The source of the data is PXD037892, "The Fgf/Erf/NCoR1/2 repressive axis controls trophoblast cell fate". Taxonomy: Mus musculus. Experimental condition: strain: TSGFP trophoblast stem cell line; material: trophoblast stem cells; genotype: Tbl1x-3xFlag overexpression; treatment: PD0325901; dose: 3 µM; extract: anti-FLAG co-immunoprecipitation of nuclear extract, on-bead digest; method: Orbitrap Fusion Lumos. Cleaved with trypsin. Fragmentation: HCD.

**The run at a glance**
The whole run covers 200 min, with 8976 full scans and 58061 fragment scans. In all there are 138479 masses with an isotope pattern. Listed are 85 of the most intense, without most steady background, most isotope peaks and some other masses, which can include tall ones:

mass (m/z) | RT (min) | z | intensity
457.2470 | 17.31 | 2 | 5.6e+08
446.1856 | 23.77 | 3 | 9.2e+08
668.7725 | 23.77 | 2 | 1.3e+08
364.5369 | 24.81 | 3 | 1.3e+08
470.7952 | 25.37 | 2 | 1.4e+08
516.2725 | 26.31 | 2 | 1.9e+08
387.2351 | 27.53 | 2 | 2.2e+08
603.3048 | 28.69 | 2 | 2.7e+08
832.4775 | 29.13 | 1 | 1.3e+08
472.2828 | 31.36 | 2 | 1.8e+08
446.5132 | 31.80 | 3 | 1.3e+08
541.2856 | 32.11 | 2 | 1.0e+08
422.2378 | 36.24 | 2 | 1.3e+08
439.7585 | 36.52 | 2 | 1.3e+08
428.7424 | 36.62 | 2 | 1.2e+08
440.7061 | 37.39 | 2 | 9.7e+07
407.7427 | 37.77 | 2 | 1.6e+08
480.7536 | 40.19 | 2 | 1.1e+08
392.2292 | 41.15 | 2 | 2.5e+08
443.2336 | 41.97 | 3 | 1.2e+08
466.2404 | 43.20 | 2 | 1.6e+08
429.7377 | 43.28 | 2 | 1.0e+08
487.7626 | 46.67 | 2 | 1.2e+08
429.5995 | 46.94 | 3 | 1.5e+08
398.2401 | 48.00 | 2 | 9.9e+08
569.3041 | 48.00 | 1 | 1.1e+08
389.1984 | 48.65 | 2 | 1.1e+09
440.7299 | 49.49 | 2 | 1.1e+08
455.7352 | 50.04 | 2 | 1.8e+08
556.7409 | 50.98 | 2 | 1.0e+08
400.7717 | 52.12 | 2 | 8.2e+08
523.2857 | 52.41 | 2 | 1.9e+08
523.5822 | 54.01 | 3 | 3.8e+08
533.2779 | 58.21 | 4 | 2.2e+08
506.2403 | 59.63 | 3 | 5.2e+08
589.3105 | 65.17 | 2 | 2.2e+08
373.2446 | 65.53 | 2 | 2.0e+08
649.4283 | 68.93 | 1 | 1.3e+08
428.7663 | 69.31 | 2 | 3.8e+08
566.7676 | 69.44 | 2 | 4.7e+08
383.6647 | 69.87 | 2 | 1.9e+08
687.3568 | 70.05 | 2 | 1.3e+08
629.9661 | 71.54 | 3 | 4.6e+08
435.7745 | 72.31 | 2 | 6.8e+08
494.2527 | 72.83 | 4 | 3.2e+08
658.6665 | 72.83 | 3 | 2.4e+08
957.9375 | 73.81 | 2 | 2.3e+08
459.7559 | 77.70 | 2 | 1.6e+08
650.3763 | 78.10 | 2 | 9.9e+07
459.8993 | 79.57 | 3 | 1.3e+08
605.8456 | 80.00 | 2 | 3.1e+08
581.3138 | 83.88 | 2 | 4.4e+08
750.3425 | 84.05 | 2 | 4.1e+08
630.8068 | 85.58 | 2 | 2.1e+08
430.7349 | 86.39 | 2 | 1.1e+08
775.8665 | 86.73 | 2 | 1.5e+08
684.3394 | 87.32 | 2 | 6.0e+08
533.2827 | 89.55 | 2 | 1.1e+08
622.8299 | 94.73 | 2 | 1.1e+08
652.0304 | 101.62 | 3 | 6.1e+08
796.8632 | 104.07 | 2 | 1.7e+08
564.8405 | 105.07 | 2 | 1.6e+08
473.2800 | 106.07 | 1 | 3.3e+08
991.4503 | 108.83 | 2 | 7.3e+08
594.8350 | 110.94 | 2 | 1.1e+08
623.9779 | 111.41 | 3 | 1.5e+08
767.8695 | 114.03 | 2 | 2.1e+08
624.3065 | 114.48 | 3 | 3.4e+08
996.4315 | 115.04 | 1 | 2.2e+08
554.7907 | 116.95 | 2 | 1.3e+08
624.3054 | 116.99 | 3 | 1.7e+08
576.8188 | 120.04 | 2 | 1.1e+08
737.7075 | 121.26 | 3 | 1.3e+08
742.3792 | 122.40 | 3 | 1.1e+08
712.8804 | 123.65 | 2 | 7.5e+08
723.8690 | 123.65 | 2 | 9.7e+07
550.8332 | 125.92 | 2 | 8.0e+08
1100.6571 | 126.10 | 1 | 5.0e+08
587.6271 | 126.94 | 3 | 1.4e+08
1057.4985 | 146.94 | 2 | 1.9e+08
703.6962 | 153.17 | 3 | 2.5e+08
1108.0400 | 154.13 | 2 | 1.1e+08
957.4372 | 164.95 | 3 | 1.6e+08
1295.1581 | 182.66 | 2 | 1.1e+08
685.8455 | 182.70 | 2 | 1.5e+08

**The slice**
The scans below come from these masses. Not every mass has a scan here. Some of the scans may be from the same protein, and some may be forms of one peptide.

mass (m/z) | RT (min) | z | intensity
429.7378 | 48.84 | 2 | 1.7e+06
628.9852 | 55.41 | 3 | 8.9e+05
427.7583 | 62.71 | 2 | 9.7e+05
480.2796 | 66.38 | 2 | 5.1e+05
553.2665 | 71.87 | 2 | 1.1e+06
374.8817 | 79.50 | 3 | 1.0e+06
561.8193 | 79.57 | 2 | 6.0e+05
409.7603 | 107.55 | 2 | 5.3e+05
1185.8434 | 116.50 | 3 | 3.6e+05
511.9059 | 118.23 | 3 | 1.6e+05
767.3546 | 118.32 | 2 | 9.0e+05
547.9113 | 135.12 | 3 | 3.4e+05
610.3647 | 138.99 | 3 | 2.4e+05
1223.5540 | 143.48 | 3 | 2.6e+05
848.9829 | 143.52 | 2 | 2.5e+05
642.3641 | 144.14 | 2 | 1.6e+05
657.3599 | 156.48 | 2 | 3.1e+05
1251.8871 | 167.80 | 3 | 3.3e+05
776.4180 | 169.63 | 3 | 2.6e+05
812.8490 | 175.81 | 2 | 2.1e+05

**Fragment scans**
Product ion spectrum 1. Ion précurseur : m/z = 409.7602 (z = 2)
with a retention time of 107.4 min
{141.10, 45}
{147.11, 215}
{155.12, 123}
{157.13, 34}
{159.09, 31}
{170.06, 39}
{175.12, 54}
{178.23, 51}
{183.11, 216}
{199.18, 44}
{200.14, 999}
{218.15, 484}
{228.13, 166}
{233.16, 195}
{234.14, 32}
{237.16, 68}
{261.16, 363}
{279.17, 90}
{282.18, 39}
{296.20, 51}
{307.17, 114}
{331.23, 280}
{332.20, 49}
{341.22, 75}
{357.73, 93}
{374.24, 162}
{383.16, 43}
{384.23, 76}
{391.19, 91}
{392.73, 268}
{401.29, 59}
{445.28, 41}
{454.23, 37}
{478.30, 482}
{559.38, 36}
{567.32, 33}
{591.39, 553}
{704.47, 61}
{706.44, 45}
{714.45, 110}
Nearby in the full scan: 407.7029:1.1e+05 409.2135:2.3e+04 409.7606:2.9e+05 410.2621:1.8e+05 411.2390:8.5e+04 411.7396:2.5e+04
Interpretation: NLLFIAK
Certainty: 99%
Source protein: Small subunit processome component 20 homolog (Utp20, Q5XG71)
Annotation:
147.11	y1
218.15	y2
331.23	y3
478.30	y4
591.39	y5
296.20	y5^2
704.47	y6
228.13	b2
341.22	b3
200.14	a2
233.16	int LF-28
261.16	int LF
332.20	int FIA
374.24	int LLF
445.28	int LFIA

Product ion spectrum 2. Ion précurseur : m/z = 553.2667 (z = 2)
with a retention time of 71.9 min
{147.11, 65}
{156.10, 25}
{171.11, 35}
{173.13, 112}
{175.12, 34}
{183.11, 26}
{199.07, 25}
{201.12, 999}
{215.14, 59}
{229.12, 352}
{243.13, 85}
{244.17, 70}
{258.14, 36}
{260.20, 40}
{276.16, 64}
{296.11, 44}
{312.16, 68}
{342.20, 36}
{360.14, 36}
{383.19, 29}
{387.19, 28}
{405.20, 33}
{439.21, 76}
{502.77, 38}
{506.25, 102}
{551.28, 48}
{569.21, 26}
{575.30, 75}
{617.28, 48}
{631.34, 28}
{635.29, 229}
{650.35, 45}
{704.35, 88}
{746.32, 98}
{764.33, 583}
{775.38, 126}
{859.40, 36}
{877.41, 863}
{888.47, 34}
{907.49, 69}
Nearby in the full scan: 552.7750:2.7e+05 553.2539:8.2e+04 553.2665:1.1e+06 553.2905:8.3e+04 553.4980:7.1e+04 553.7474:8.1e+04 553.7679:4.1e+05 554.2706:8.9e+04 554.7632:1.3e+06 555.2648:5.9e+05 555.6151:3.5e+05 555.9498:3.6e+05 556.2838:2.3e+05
Interpretation: DIIEETEEK
Certainty: 99%
Source protein: Small subunit processome component 20 homolog (Utp20, Q5XG71)
Annotation:
147.11	y1
276.16	y2
405.20	y3
506.25	y4
635.29	y5
764.33	y6
877.41	y7
439.21	y7^2
229.12	b2
342.20	b3
258.14	y2-18
387.19	y3-18
617.28	y5-18
746.32	y6-18
859.40	y7-18
201.12	a2
215.14	int IE-28
243.13	int IE
360.14	int EET

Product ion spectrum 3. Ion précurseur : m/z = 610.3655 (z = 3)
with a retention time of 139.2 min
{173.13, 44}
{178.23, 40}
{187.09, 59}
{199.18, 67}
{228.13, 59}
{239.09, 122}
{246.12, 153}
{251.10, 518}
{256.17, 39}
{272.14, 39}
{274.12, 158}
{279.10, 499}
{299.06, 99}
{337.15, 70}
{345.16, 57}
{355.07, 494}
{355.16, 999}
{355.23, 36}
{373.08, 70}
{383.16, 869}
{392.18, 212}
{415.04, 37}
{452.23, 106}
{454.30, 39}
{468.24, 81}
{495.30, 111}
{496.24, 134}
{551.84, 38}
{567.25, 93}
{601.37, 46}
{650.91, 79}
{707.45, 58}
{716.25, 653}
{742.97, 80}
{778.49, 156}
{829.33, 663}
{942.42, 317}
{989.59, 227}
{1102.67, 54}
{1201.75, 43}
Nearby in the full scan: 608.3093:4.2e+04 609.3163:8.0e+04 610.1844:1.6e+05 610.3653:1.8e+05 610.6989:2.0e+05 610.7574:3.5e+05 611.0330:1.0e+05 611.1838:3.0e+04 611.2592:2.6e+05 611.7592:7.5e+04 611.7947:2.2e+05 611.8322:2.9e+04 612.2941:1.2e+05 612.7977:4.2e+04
Interpretation: SWAALVVLPHLRPLEK
Certainty: 90%
Source protein: Small subunit processome component 20 homolog (Utp20, Q5XG71)
Annotation:
989.59	y8
495.30	y8^2
1102.67	y9
551.84	y9^2
1201.75	y10
601.37	y10^2
650.91	y11^2
707.45	y12^2
742.97	y13^2
778.49	y14^2
274.12	b2
345.16	b3
246.12	a2

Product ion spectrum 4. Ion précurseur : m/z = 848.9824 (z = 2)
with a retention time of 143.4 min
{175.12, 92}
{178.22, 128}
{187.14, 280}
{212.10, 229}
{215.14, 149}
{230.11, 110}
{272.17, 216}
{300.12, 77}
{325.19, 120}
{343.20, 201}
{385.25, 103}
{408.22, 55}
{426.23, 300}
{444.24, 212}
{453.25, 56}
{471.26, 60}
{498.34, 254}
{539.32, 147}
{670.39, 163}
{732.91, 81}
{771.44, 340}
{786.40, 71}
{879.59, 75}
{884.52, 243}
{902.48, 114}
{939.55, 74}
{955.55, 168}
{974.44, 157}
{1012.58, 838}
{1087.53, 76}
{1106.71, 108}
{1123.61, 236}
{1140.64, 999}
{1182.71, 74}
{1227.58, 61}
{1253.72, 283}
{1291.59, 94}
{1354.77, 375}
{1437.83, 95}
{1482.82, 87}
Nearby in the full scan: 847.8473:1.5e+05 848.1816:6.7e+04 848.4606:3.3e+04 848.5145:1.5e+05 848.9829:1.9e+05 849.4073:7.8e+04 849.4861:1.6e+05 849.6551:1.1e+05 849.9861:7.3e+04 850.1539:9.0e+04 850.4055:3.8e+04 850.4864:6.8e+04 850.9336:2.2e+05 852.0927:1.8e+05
Interpretation: TIQTIQGAITGDILPR
Certainty: 99%
Source protein: Small subunit processome component 20 homolog (Utp20, Q5XG71)
Annotation:
175.12	y1
272.17	y2
385.25	y3
498.34	y4
670.39	y6
771.44	y7
884.52	y8
955.55	y9
1012.58	y10
1140.64	y11
1253.72	y12
1354.77	y13
1482.82	y14
215.14	b2
343.20	b3
444.24	b4
1123.61	y11-17
732.91	y14-18^2
325.19	b3-18
426.23	b4-18
539.32	b5-18
187.14	a2
212.10	int QT-18
230.11	int QT
471.26	int QTIQ

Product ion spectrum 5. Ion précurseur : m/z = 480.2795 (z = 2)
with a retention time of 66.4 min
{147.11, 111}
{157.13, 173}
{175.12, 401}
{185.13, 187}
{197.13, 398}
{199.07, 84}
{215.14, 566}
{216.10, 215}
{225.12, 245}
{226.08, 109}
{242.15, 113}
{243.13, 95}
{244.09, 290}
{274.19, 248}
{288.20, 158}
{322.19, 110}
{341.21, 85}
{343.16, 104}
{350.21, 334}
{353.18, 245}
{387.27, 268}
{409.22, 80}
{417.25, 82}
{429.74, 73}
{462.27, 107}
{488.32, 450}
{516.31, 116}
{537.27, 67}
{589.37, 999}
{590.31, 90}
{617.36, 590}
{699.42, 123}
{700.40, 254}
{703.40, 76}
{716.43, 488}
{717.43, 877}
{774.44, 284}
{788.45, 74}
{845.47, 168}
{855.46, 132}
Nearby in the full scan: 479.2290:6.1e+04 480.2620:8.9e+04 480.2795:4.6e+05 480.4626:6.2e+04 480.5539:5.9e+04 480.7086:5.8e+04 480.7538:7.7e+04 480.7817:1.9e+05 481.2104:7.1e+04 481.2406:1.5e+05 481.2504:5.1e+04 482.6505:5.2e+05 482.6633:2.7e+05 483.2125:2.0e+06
Interpretation: ELQTTLVR
Certainty: 98%
Source protein: Small subunit processome component 20 homolog (Utp20, Q5XG71)
Annotation:
175.12	y1
274.19	y2
387.27	y3
488.32	y4
589.37	y5
717.43	y6
243.13	b2
699.42	y6-18
700.40	y6-17
350.21	y6-18^2
225.12	b2-18
353.18	b3-18
215.14	a2
242.15	int LQ
Probable co-eluting peptide: LAALNVTEK [z=2] - y1 147.11, b2 185.13, y5 590.31, y6 703.40, y7 774.44, y8 845.47

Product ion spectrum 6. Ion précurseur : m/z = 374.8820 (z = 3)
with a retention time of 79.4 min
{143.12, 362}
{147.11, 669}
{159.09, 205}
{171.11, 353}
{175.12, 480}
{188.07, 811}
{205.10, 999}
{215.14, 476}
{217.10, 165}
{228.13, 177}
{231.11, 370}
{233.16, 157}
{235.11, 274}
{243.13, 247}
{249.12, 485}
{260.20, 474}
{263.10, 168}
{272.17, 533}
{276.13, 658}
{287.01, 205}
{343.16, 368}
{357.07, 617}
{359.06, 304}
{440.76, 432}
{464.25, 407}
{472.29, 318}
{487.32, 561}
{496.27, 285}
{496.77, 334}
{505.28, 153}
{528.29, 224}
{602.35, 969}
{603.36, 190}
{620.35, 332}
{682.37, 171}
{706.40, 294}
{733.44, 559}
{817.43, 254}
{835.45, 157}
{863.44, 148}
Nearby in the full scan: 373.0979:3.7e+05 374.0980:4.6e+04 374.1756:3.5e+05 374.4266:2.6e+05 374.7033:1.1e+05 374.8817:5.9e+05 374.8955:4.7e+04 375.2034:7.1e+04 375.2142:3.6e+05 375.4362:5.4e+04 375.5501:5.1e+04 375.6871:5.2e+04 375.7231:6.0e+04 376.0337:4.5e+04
Interpretation: IEFLRPGYK
Certainty: 99%
Source protein: Small subunit processome component 20 homolog (Utp20, Q5XG71)
Annotation:
147.11	y1
464.25	y4
620.35	y5
733.44	y6
440.76	y7^2
505.28	y8^2
243.13	b2
496.27	y8-18^2
215.14	a2
496.77	y8-18^2 M+1

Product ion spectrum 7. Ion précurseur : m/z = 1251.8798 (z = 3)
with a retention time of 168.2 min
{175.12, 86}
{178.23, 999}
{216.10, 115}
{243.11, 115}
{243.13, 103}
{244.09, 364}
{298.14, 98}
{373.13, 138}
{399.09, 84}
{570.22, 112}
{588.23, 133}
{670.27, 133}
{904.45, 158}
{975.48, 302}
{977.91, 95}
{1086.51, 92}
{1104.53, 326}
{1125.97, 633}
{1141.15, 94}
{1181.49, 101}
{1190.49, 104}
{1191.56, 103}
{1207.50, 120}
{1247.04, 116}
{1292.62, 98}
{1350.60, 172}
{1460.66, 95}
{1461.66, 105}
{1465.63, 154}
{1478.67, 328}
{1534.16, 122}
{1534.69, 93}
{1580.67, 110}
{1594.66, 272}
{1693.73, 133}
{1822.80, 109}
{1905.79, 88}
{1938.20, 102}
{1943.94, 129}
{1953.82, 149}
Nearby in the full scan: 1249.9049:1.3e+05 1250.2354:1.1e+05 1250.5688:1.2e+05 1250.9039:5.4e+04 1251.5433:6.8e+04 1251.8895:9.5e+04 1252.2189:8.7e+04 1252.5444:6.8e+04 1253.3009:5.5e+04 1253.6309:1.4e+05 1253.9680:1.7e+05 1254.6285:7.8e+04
Interpretation: NEENTVEMAELLEPEAMEVEDMDEAGKEQASER via the M+1 peak
Certainty: 99%
Source protein: Small subunit processome component 20 homolog (Utp20, Q5XG71)
Annotation:
175.12	y1
904.45	y8
975.48	y9
1104.53	y10
1350.60	y12
1465.63	y13
1594.66	y14
1693.73	y15
1953.82	y17
1125.97	y20^2
1190.49	y21^2
1247.04	y22^2
244.09	b2
373.13	b3
588.23	b5
1086.51	y10-18
1181.49	y21-18^2
570.22	b5-18
670.27	b6-17
216.10	a2
243.13	int EL
298.14	int PEA

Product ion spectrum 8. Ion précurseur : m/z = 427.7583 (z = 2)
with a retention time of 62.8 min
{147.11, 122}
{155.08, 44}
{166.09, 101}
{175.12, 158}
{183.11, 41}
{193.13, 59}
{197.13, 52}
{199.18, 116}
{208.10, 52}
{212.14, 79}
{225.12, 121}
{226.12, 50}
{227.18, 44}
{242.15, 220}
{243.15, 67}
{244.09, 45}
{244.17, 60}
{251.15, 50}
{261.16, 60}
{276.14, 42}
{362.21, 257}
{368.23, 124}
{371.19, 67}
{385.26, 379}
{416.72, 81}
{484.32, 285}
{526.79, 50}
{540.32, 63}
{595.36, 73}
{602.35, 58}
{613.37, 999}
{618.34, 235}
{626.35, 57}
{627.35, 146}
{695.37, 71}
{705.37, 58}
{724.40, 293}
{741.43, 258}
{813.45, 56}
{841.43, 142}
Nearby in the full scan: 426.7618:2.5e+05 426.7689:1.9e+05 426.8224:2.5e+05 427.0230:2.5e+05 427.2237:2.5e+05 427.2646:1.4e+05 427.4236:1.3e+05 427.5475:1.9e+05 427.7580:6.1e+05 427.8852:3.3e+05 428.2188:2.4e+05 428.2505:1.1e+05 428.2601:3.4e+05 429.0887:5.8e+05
Interpretation: LQEVPLR
Certainty: 99%
Source protein: Small subunit processome component 20 homolog (Utp20, Q5XG71)
Annotation:
175.12	y1
385.26	y3
484.32	y4
613.37	y5
741.43	y6
242.15	b2
371.19	b3
368.23	y3-17
595.36	y5-18
724.40	y6-17
362.21	y6-18^2
225.12	b2-17
197.13	int VP

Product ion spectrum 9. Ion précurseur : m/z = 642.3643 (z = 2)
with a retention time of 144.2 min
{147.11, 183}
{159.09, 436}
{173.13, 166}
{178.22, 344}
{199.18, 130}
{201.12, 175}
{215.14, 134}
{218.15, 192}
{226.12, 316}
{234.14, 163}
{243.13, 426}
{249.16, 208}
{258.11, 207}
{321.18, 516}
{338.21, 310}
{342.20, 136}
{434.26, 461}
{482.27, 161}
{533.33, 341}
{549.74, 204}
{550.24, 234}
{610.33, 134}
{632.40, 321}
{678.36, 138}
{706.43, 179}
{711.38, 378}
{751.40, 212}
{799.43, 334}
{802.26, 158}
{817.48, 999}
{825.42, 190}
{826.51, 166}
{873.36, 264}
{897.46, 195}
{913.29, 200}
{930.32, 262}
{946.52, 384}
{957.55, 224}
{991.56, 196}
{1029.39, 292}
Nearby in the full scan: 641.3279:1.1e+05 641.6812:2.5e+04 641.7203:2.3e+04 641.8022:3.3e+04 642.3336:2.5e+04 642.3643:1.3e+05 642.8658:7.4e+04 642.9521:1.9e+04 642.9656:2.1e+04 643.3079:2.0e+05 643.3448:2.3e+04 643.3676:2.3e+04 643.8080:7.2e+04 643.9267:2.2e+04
Interpretation: [-17.0265]-QLLEGQVVLSSK
Certainty: 99%
Source protein: Small subunit processome component 20 homolog (Utp20, Q5XG71)
Annotation:
147.11	y1
234.14	y2
321.18	y3
434.26	y4
533.33	y5
632.40	y6
817.48	y8
946.52	y9
338.21	b3
751.40	b7

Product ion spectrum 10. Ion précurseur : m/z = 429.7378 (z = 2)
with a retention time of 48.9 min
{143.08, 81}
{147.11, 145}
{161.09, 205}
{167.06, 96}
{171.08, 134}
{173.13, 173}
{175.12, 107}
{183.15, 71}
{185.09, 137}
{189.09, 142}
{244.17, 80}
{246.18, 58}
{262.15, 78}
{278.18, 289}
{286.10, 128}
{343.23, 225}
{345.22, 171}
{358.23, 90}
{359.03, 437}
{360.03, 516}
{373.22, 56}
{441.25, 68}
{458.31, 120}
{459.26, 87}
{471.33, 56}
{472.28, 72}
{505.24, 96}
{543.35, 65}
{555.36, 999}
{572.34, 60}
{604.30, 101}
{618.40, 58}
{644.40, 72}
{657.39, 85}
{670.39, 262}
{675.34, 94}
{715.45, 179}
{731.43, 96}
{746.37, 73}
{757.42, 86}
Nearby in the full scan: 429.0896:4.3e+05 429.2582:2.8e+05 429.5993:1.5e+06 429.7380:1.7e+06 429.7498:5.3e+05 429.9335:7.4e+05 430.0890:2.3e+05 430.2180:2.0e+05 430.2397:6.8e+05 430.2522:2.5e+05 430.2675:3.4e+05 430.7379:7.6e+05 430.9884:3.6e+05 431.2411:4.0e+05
Interpretation: TSDPIAVR
Certainty: 99%
Source protein: Small subunit processome component 20 homolog (Utp20, Q5XG71)
Annotation:
175.12	y1
345.22	y3
458.31	y4
555.36	y5
278.18	y5^2
670.39	y6
757.42	y7
189.09	b2
171.08	b2-18
286.10	b3-18
161.09	a2

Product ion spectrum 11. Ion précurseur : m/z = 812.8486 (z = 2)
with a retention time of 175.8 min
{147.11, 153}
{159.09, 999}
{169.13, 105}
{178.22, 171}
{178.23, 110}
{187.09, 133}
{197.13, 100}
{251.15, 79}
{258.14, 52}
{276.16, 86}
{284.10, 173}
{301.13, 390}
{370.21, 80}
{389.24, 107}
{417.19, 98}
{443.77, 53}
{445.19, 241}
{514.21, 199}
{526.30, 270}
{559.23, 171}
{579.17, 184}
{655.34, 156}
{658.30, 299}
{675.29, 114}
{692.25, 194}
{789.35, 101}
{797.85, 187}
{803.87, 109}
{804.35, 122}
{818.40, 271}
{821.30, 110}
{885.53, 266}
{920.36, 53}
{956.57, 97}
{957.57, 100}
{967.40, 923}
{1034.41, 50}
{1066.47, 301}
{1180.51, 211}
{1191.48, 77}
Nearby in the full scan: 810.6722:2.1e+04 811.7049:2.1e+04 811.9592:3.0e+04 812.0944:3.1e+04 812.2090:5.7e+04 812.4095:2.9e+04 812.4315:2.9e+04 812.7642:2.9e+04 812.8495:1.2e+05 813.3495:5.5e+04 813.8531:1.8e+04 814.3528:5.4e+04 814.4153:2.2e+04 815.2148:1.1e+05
Interpretation: [-17.0265]-QFWNVC[+45.9877]YEHLEK
Certainty: 99%
Source protein: Small subunit processome component 20 homolog (Utp20, Q5XG71)
Annotation:
147.11	y1
276.16	y2
389.24	y3
526.30	y4
655.34	y5
818.40	y6
967.40	y7
1066.47	y8
1180.51	y9
445.19	b3
559.23	b4
658.30	b5
258.14	y2-18
417.19	a3
251.15	int HL
301.13	int WN
579.17	int C[+45.9877]YEH
159.09	immonium W

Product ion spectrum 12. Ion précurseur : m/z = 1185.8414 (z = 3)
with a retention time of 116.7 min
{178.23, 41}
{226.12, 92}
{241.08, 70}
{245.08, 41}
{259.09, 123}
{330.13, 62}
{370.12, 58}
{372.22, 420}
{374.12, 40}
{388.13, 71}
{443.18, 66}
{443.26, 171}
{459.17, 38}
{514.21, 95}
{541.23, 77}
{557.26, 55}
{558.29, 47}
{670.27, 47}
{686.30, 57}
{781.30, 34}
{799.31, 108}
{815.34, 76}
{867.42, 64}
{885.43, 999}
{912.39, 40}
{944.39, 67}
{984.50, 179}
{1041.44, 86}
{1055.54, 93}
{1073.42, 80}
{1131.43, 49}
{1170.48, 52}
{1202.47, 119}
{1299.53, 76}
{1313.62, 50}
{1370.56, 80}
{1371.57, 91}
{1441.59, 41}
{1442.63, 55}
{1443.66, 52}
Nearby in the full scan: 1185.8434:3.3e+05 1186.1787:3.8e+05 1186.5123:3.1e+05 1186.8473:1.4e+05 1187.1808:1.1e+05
Interpretation: GAVAEEEEEEEPAAGEDEELEEEAVPTEDAPQK
Certainty: 99%
Source protein: Small subunit processome component 20 homolog (Utp20, Q5XG71)
Annotation:
372.22	y3
443.26	y4
558.29	y5
885.43	y8
984.50	y9
1055.54	y10
1313.62	y12
557.26	b6
686.30	b7
815.34	b8
944.39	b9
1073.42	b10
1202.47	b11
1299.53	b12
1370.56	b13
1441.59	b14
867.42	y8-18
226.12	int PQ
241.08	int EE-18
245.08	int ED
259.09	int EE
330.13	int AEE
370.12	int EEE-18
374.12	int EDE
388.13	int EEE
443.18	int PTED
459.17	int AEEE
514.21	int PTEDA
541.23	int PAAGED
1371.57	b13 M+1

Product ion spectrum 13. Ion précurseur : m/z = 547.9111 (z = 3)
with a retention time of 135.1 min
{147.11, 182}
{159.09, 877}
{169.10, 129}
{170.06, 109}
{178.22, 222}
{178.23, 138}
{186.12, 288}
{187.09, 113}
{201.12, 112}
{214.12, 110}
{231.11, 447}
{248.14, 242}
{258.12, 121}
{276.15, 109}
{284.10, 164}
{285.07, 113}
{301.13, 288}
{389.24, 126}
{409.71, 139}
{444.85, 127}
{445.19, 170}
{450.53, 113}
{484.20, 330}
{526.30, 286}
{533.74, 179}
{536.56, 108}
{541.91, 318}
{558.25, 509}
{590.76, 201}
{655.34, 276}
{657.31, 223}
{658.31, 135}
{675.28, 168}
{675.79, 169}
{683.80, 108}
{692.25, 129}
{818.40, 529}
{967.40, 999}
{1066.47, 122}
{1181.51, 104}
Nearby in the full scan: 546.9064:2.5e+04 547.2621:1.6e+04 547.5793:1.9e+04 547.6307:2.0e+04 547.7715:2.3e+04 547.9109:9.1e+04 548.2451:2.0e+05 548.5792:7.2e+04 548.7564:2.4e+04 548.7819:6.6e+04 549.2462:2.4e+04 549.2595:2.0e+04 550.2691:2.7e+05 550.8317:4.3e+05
Against scan 11, this peptide measures about 17.03 Da heavier. The peaks in common include that scan's y1, y2, y3, y4, y5, y6, y7 and y8.
Interpretation: QFWNVC[+45.9877]YEHLEK
Certainty: 99%
Source protein: Small subunit processome component 20 homolog (Utp20, Q5XG71)
Annotation:
147.11	y1
276.15	y2
389.24	y3
526.30	y4
655.34	y5
818.40	y6
409.71	y6^2
967.40	y7
484.20	y7^2
1066.47	y8
533.74	y8^2
590.76	y9^2
258.12	b2-18
445.19	b3-17
558.25	b4-18
657.31	b5-18
675.28	b10-17^2
248.14	a2
541.91	prec-18^3
186.12	int NV-28
214.12	int NV
301.13	int WN
159.09	immonium W
675.79	b10-17^2 M+1

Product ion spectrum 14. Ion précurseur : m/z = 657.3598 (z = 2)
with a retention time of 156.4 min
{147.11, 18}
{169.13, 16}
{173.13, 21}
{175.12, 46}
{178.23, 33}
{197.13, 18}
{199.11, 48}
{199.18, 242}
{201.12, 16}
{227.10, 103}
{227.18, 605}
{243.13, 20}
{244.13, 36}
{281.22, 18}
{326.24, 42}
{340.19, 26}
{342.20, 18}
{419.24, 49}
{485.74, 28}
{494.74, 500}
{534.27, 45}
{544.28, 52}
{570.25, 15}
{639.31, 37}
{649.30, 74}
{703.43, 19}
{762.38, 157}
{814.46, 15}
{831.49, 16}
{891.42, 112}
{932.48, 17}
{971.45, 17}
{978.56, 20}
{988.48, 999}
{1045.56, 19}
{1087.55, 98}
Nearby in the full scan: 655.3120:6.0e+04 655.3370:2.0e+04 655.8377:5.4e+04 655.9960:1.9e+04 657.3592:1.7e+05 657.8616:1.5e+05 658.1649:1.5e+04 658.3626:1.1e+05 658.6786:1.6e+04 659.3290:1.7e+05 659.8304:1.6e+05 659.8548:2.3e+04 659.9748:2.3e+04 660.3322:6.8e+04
Interpretation: LLVPEIDDIMR
Certainty: 99%
Source protein: Small subunit processome component 20 homolog (Utp20, Q5XG71)
Annotation:
175.12	y1
419.24	y3
534.27	y4
649.30	y5
762.38	y6
891.42	y7
988.48	y8
494.74	y8^2
1087.55	y9
544.28	y9^2
227.18	b2
326.24	b3
971.45	y8-17
485.74	y8-18^2
199.18	a2
169.13	int VP-28
197.13	int VP
199.11	int PE-28
227.10	int PE
243.13	int EI
340.19	int PEI

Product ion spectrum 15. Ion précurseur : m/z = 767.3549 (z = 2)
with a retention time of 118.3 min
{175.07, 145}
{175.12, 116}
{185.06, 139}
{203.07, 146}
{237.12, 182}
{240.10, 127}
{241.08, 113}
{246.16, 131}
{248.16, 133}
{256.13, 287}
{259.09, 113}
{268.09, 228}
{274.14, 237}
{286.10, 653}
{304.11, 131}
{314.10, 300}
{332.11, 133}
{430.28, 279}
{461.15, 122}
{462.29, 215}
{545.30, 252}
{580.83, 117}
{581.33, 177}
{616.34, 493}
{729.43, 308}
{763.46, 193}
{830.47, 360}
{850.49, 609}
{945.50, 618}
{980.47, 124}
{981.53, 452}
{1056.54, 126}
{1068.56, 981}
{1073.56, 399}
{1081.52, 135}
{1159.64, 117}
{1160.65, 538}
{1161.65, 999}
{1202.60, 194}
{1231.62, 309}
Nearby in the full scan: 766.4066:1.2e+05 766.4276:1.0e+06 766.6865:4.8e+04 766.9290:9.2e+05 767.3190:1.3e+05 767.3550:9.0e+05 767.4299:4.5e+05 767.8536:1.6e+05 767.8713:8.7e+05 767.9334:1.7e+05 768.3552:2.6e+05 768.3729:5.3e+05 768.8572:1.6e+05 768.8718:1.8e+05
Interpretation: DSEEQDTLADALAR
Certainty: 99%
Source protein: Small subunit processome component 20 homolog (Utp20, Q5XG71)
Annotation:
175.12	y1
246.16	y2
430.28	y4
545.30	y5
616.34	y6
729.43	y7
830.47	y8
945.50	y9
1073.56	y10
1202.60	y11
203.07	b2
332.11	b3
461.15	b4
1056.54	y10-17
185.06	b2-18
314.10	b3-18
175.07	a2
304.11	a3
Probable co-eluting peptide: DSTYSMSSTLTLTK [z=2] - y2 248.16, y4 462.29, y7 763.46, y8 850.49, y9 981.53, y10 1068.56, y11 1231.62

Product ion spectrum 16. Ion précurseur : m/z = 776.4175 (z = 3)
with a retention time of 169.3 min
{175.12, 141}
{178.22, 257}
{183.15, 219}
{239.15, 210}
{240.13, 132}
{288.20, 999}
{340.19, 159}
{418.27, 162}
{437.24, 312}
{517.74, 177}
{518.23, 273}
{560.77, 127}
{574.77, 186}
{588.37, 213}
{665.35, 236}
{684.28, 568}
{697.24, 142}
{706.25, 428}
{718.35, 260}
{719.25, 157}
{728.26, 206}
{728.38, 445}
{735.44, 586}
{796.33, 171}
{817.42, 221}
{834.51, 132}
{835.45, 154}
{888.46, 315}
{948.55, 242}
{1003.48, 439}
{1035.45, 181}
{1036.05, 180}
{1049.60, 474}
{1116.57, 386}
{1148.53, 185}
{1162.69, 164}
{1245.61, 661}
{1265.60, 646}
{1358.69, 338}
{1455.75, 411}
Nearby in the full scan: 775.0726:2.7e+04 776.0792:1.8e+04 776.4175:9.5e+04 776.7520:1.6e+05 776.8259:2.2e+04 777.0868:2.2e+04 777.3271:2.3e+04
Interpretation: QKPGHPEYDILTNVFAVLSAK
Certainty: 90%
Source protein: Small subunit processome component 20 homolog (Utp20, Q5XG71)
Annotation:
418.27	y4
588.37	y6
735.44	y7
834.51	y8
948.55	y9
1049.60	y10
1162.69	y11
1036.05	y19^2
239.15	b2-18
240.13	b2-17
1035.45	b9-17
517.74	b9-18^2
518.23	b9-17^2
1148.53	b10-17
574.77	b10-17^2

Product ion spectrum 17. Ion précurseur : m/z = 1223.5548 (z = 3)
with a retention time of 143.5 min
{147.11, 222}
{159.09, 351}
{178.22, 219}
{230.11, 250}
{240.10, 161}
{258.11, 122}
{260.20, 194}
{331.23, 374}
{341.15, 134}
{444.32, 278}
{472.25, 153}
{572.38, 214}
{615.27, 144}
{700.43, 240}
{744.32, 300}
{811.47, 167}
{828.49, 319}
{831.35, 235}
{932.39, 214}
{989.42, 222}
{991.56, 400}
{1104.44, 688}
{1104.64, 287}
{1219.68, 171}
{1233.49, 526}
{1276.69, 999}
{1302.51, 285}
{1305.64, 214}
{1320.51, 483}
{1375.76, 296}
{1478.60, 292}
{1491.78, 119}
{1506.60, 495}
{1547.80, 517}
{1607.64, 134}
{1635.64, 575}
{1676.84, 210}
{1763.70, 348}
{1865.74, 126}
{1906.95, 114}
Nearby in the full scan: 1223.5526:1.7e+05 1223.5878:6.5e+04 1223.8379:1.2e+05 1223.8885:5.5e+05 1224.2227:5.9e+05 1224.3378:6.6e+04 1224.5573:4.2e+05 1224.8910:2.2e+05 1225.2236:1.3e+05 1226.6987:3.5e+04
Interpretation: DVRDEESTGDESWEQTQEGDVGDLYQQQLALK
Certainty: 99%
Source protein: Small subunit processome component 20 homolog (Utp20, Q5XG71)
Annotation:
147.11	y1
260.20	y2
331.23	y3
444.32	y4
572.38	y5
700.43	y6
828.49	y7
991.56	y8
1104.64	y9
1219.68	y10
1276.69	y11
1375.76	y12
1547.80	y14
1676.84	y15
615.27	b5
744.32	b6
831.35	b7
932.39	b8
989.42	b9
1104.44	b10
1233.49	b11
1320.51	b12
1506.60	b13
1635.64	b14
1763.70	b15
811.47	y7-17
1302.51	b12-18
1478.60	a13
1607.64	a14
230.11	int QT
240.10	int EQ-18
258.11	int EQ
159.09	immonium W

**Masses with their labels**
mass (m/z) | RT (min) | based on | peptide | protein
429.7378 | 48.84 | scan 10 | TSDPIAVR | Utp20
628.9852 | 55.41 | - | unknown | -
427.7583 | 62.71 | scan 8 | LQEVPLR | Utp20
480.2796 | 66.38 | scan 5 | ELQTTLVR | Utp20
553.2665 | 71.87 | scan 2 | DIIEETEEK | Utp20
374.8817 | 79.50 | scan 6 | IEFLRPGYK | Utp20
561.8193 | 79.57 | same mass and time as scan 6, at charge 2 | IEFLRPGYK | Utp20
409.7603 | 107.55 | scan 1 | NLLFIAK | Utp20
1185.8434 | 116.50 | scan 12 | GAVAEEEEEEEPAAGEDEELEEEAVPTEDAPQK | Utp20
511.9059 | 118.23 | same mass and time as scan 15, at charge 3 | DSEEQDTLADALAR | Utp20
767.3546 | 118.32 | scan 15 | DSEEQDTLADALAR | Utp20
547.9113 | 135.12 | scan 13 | QFWNVC[+45.9877]YEHLEK | Utp20
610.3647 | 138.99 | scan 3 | SWAALVVLPHLRPLEK | Utp20
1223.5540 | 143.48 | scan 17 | DVRDEESTGDESWEQTQEGDVGDLYQQQLALK | Utp20
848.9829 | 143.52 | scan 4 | TIQTIQGAITGDILPR | Utp20
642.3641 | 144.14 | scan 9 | [-17.0265]-QLLEGQVVLSSK | Utp20
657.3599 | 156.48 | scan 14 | LLVPEIDDIMR | Utp20
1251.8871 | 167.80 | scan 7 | NEENTVEMAELLEPEAMEVEDMDEAGKEQASER via the M+1 peak | Utp20
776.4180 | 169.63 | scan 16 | QKPGHPEYDILTNVFAVLSAK | Utp20
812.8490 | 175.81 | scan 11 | [-17.0265]-QFWNVC[+45.9877]YEHLEK | Utp20

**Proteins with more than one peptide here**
- Scans 1, 2, 3, 4, 5, 6, 7, 8, 9, 10, 11, 12, 13, 14, 15, 16 and 17: 16 peptides of Small subunit processome component 20 homolog (Utp20, Q5XG71). These scans cover residues 518-533, 716-722, 754-765, 777-808, 873-905, 1223-1243, 1595-1606, 1699-1731, 1775-1790, 1887-1894, 2236-2246, 2421-2429, 2512-2519, 2556-2562, 2580-2593 and 2764-2772 of its 2788 residues.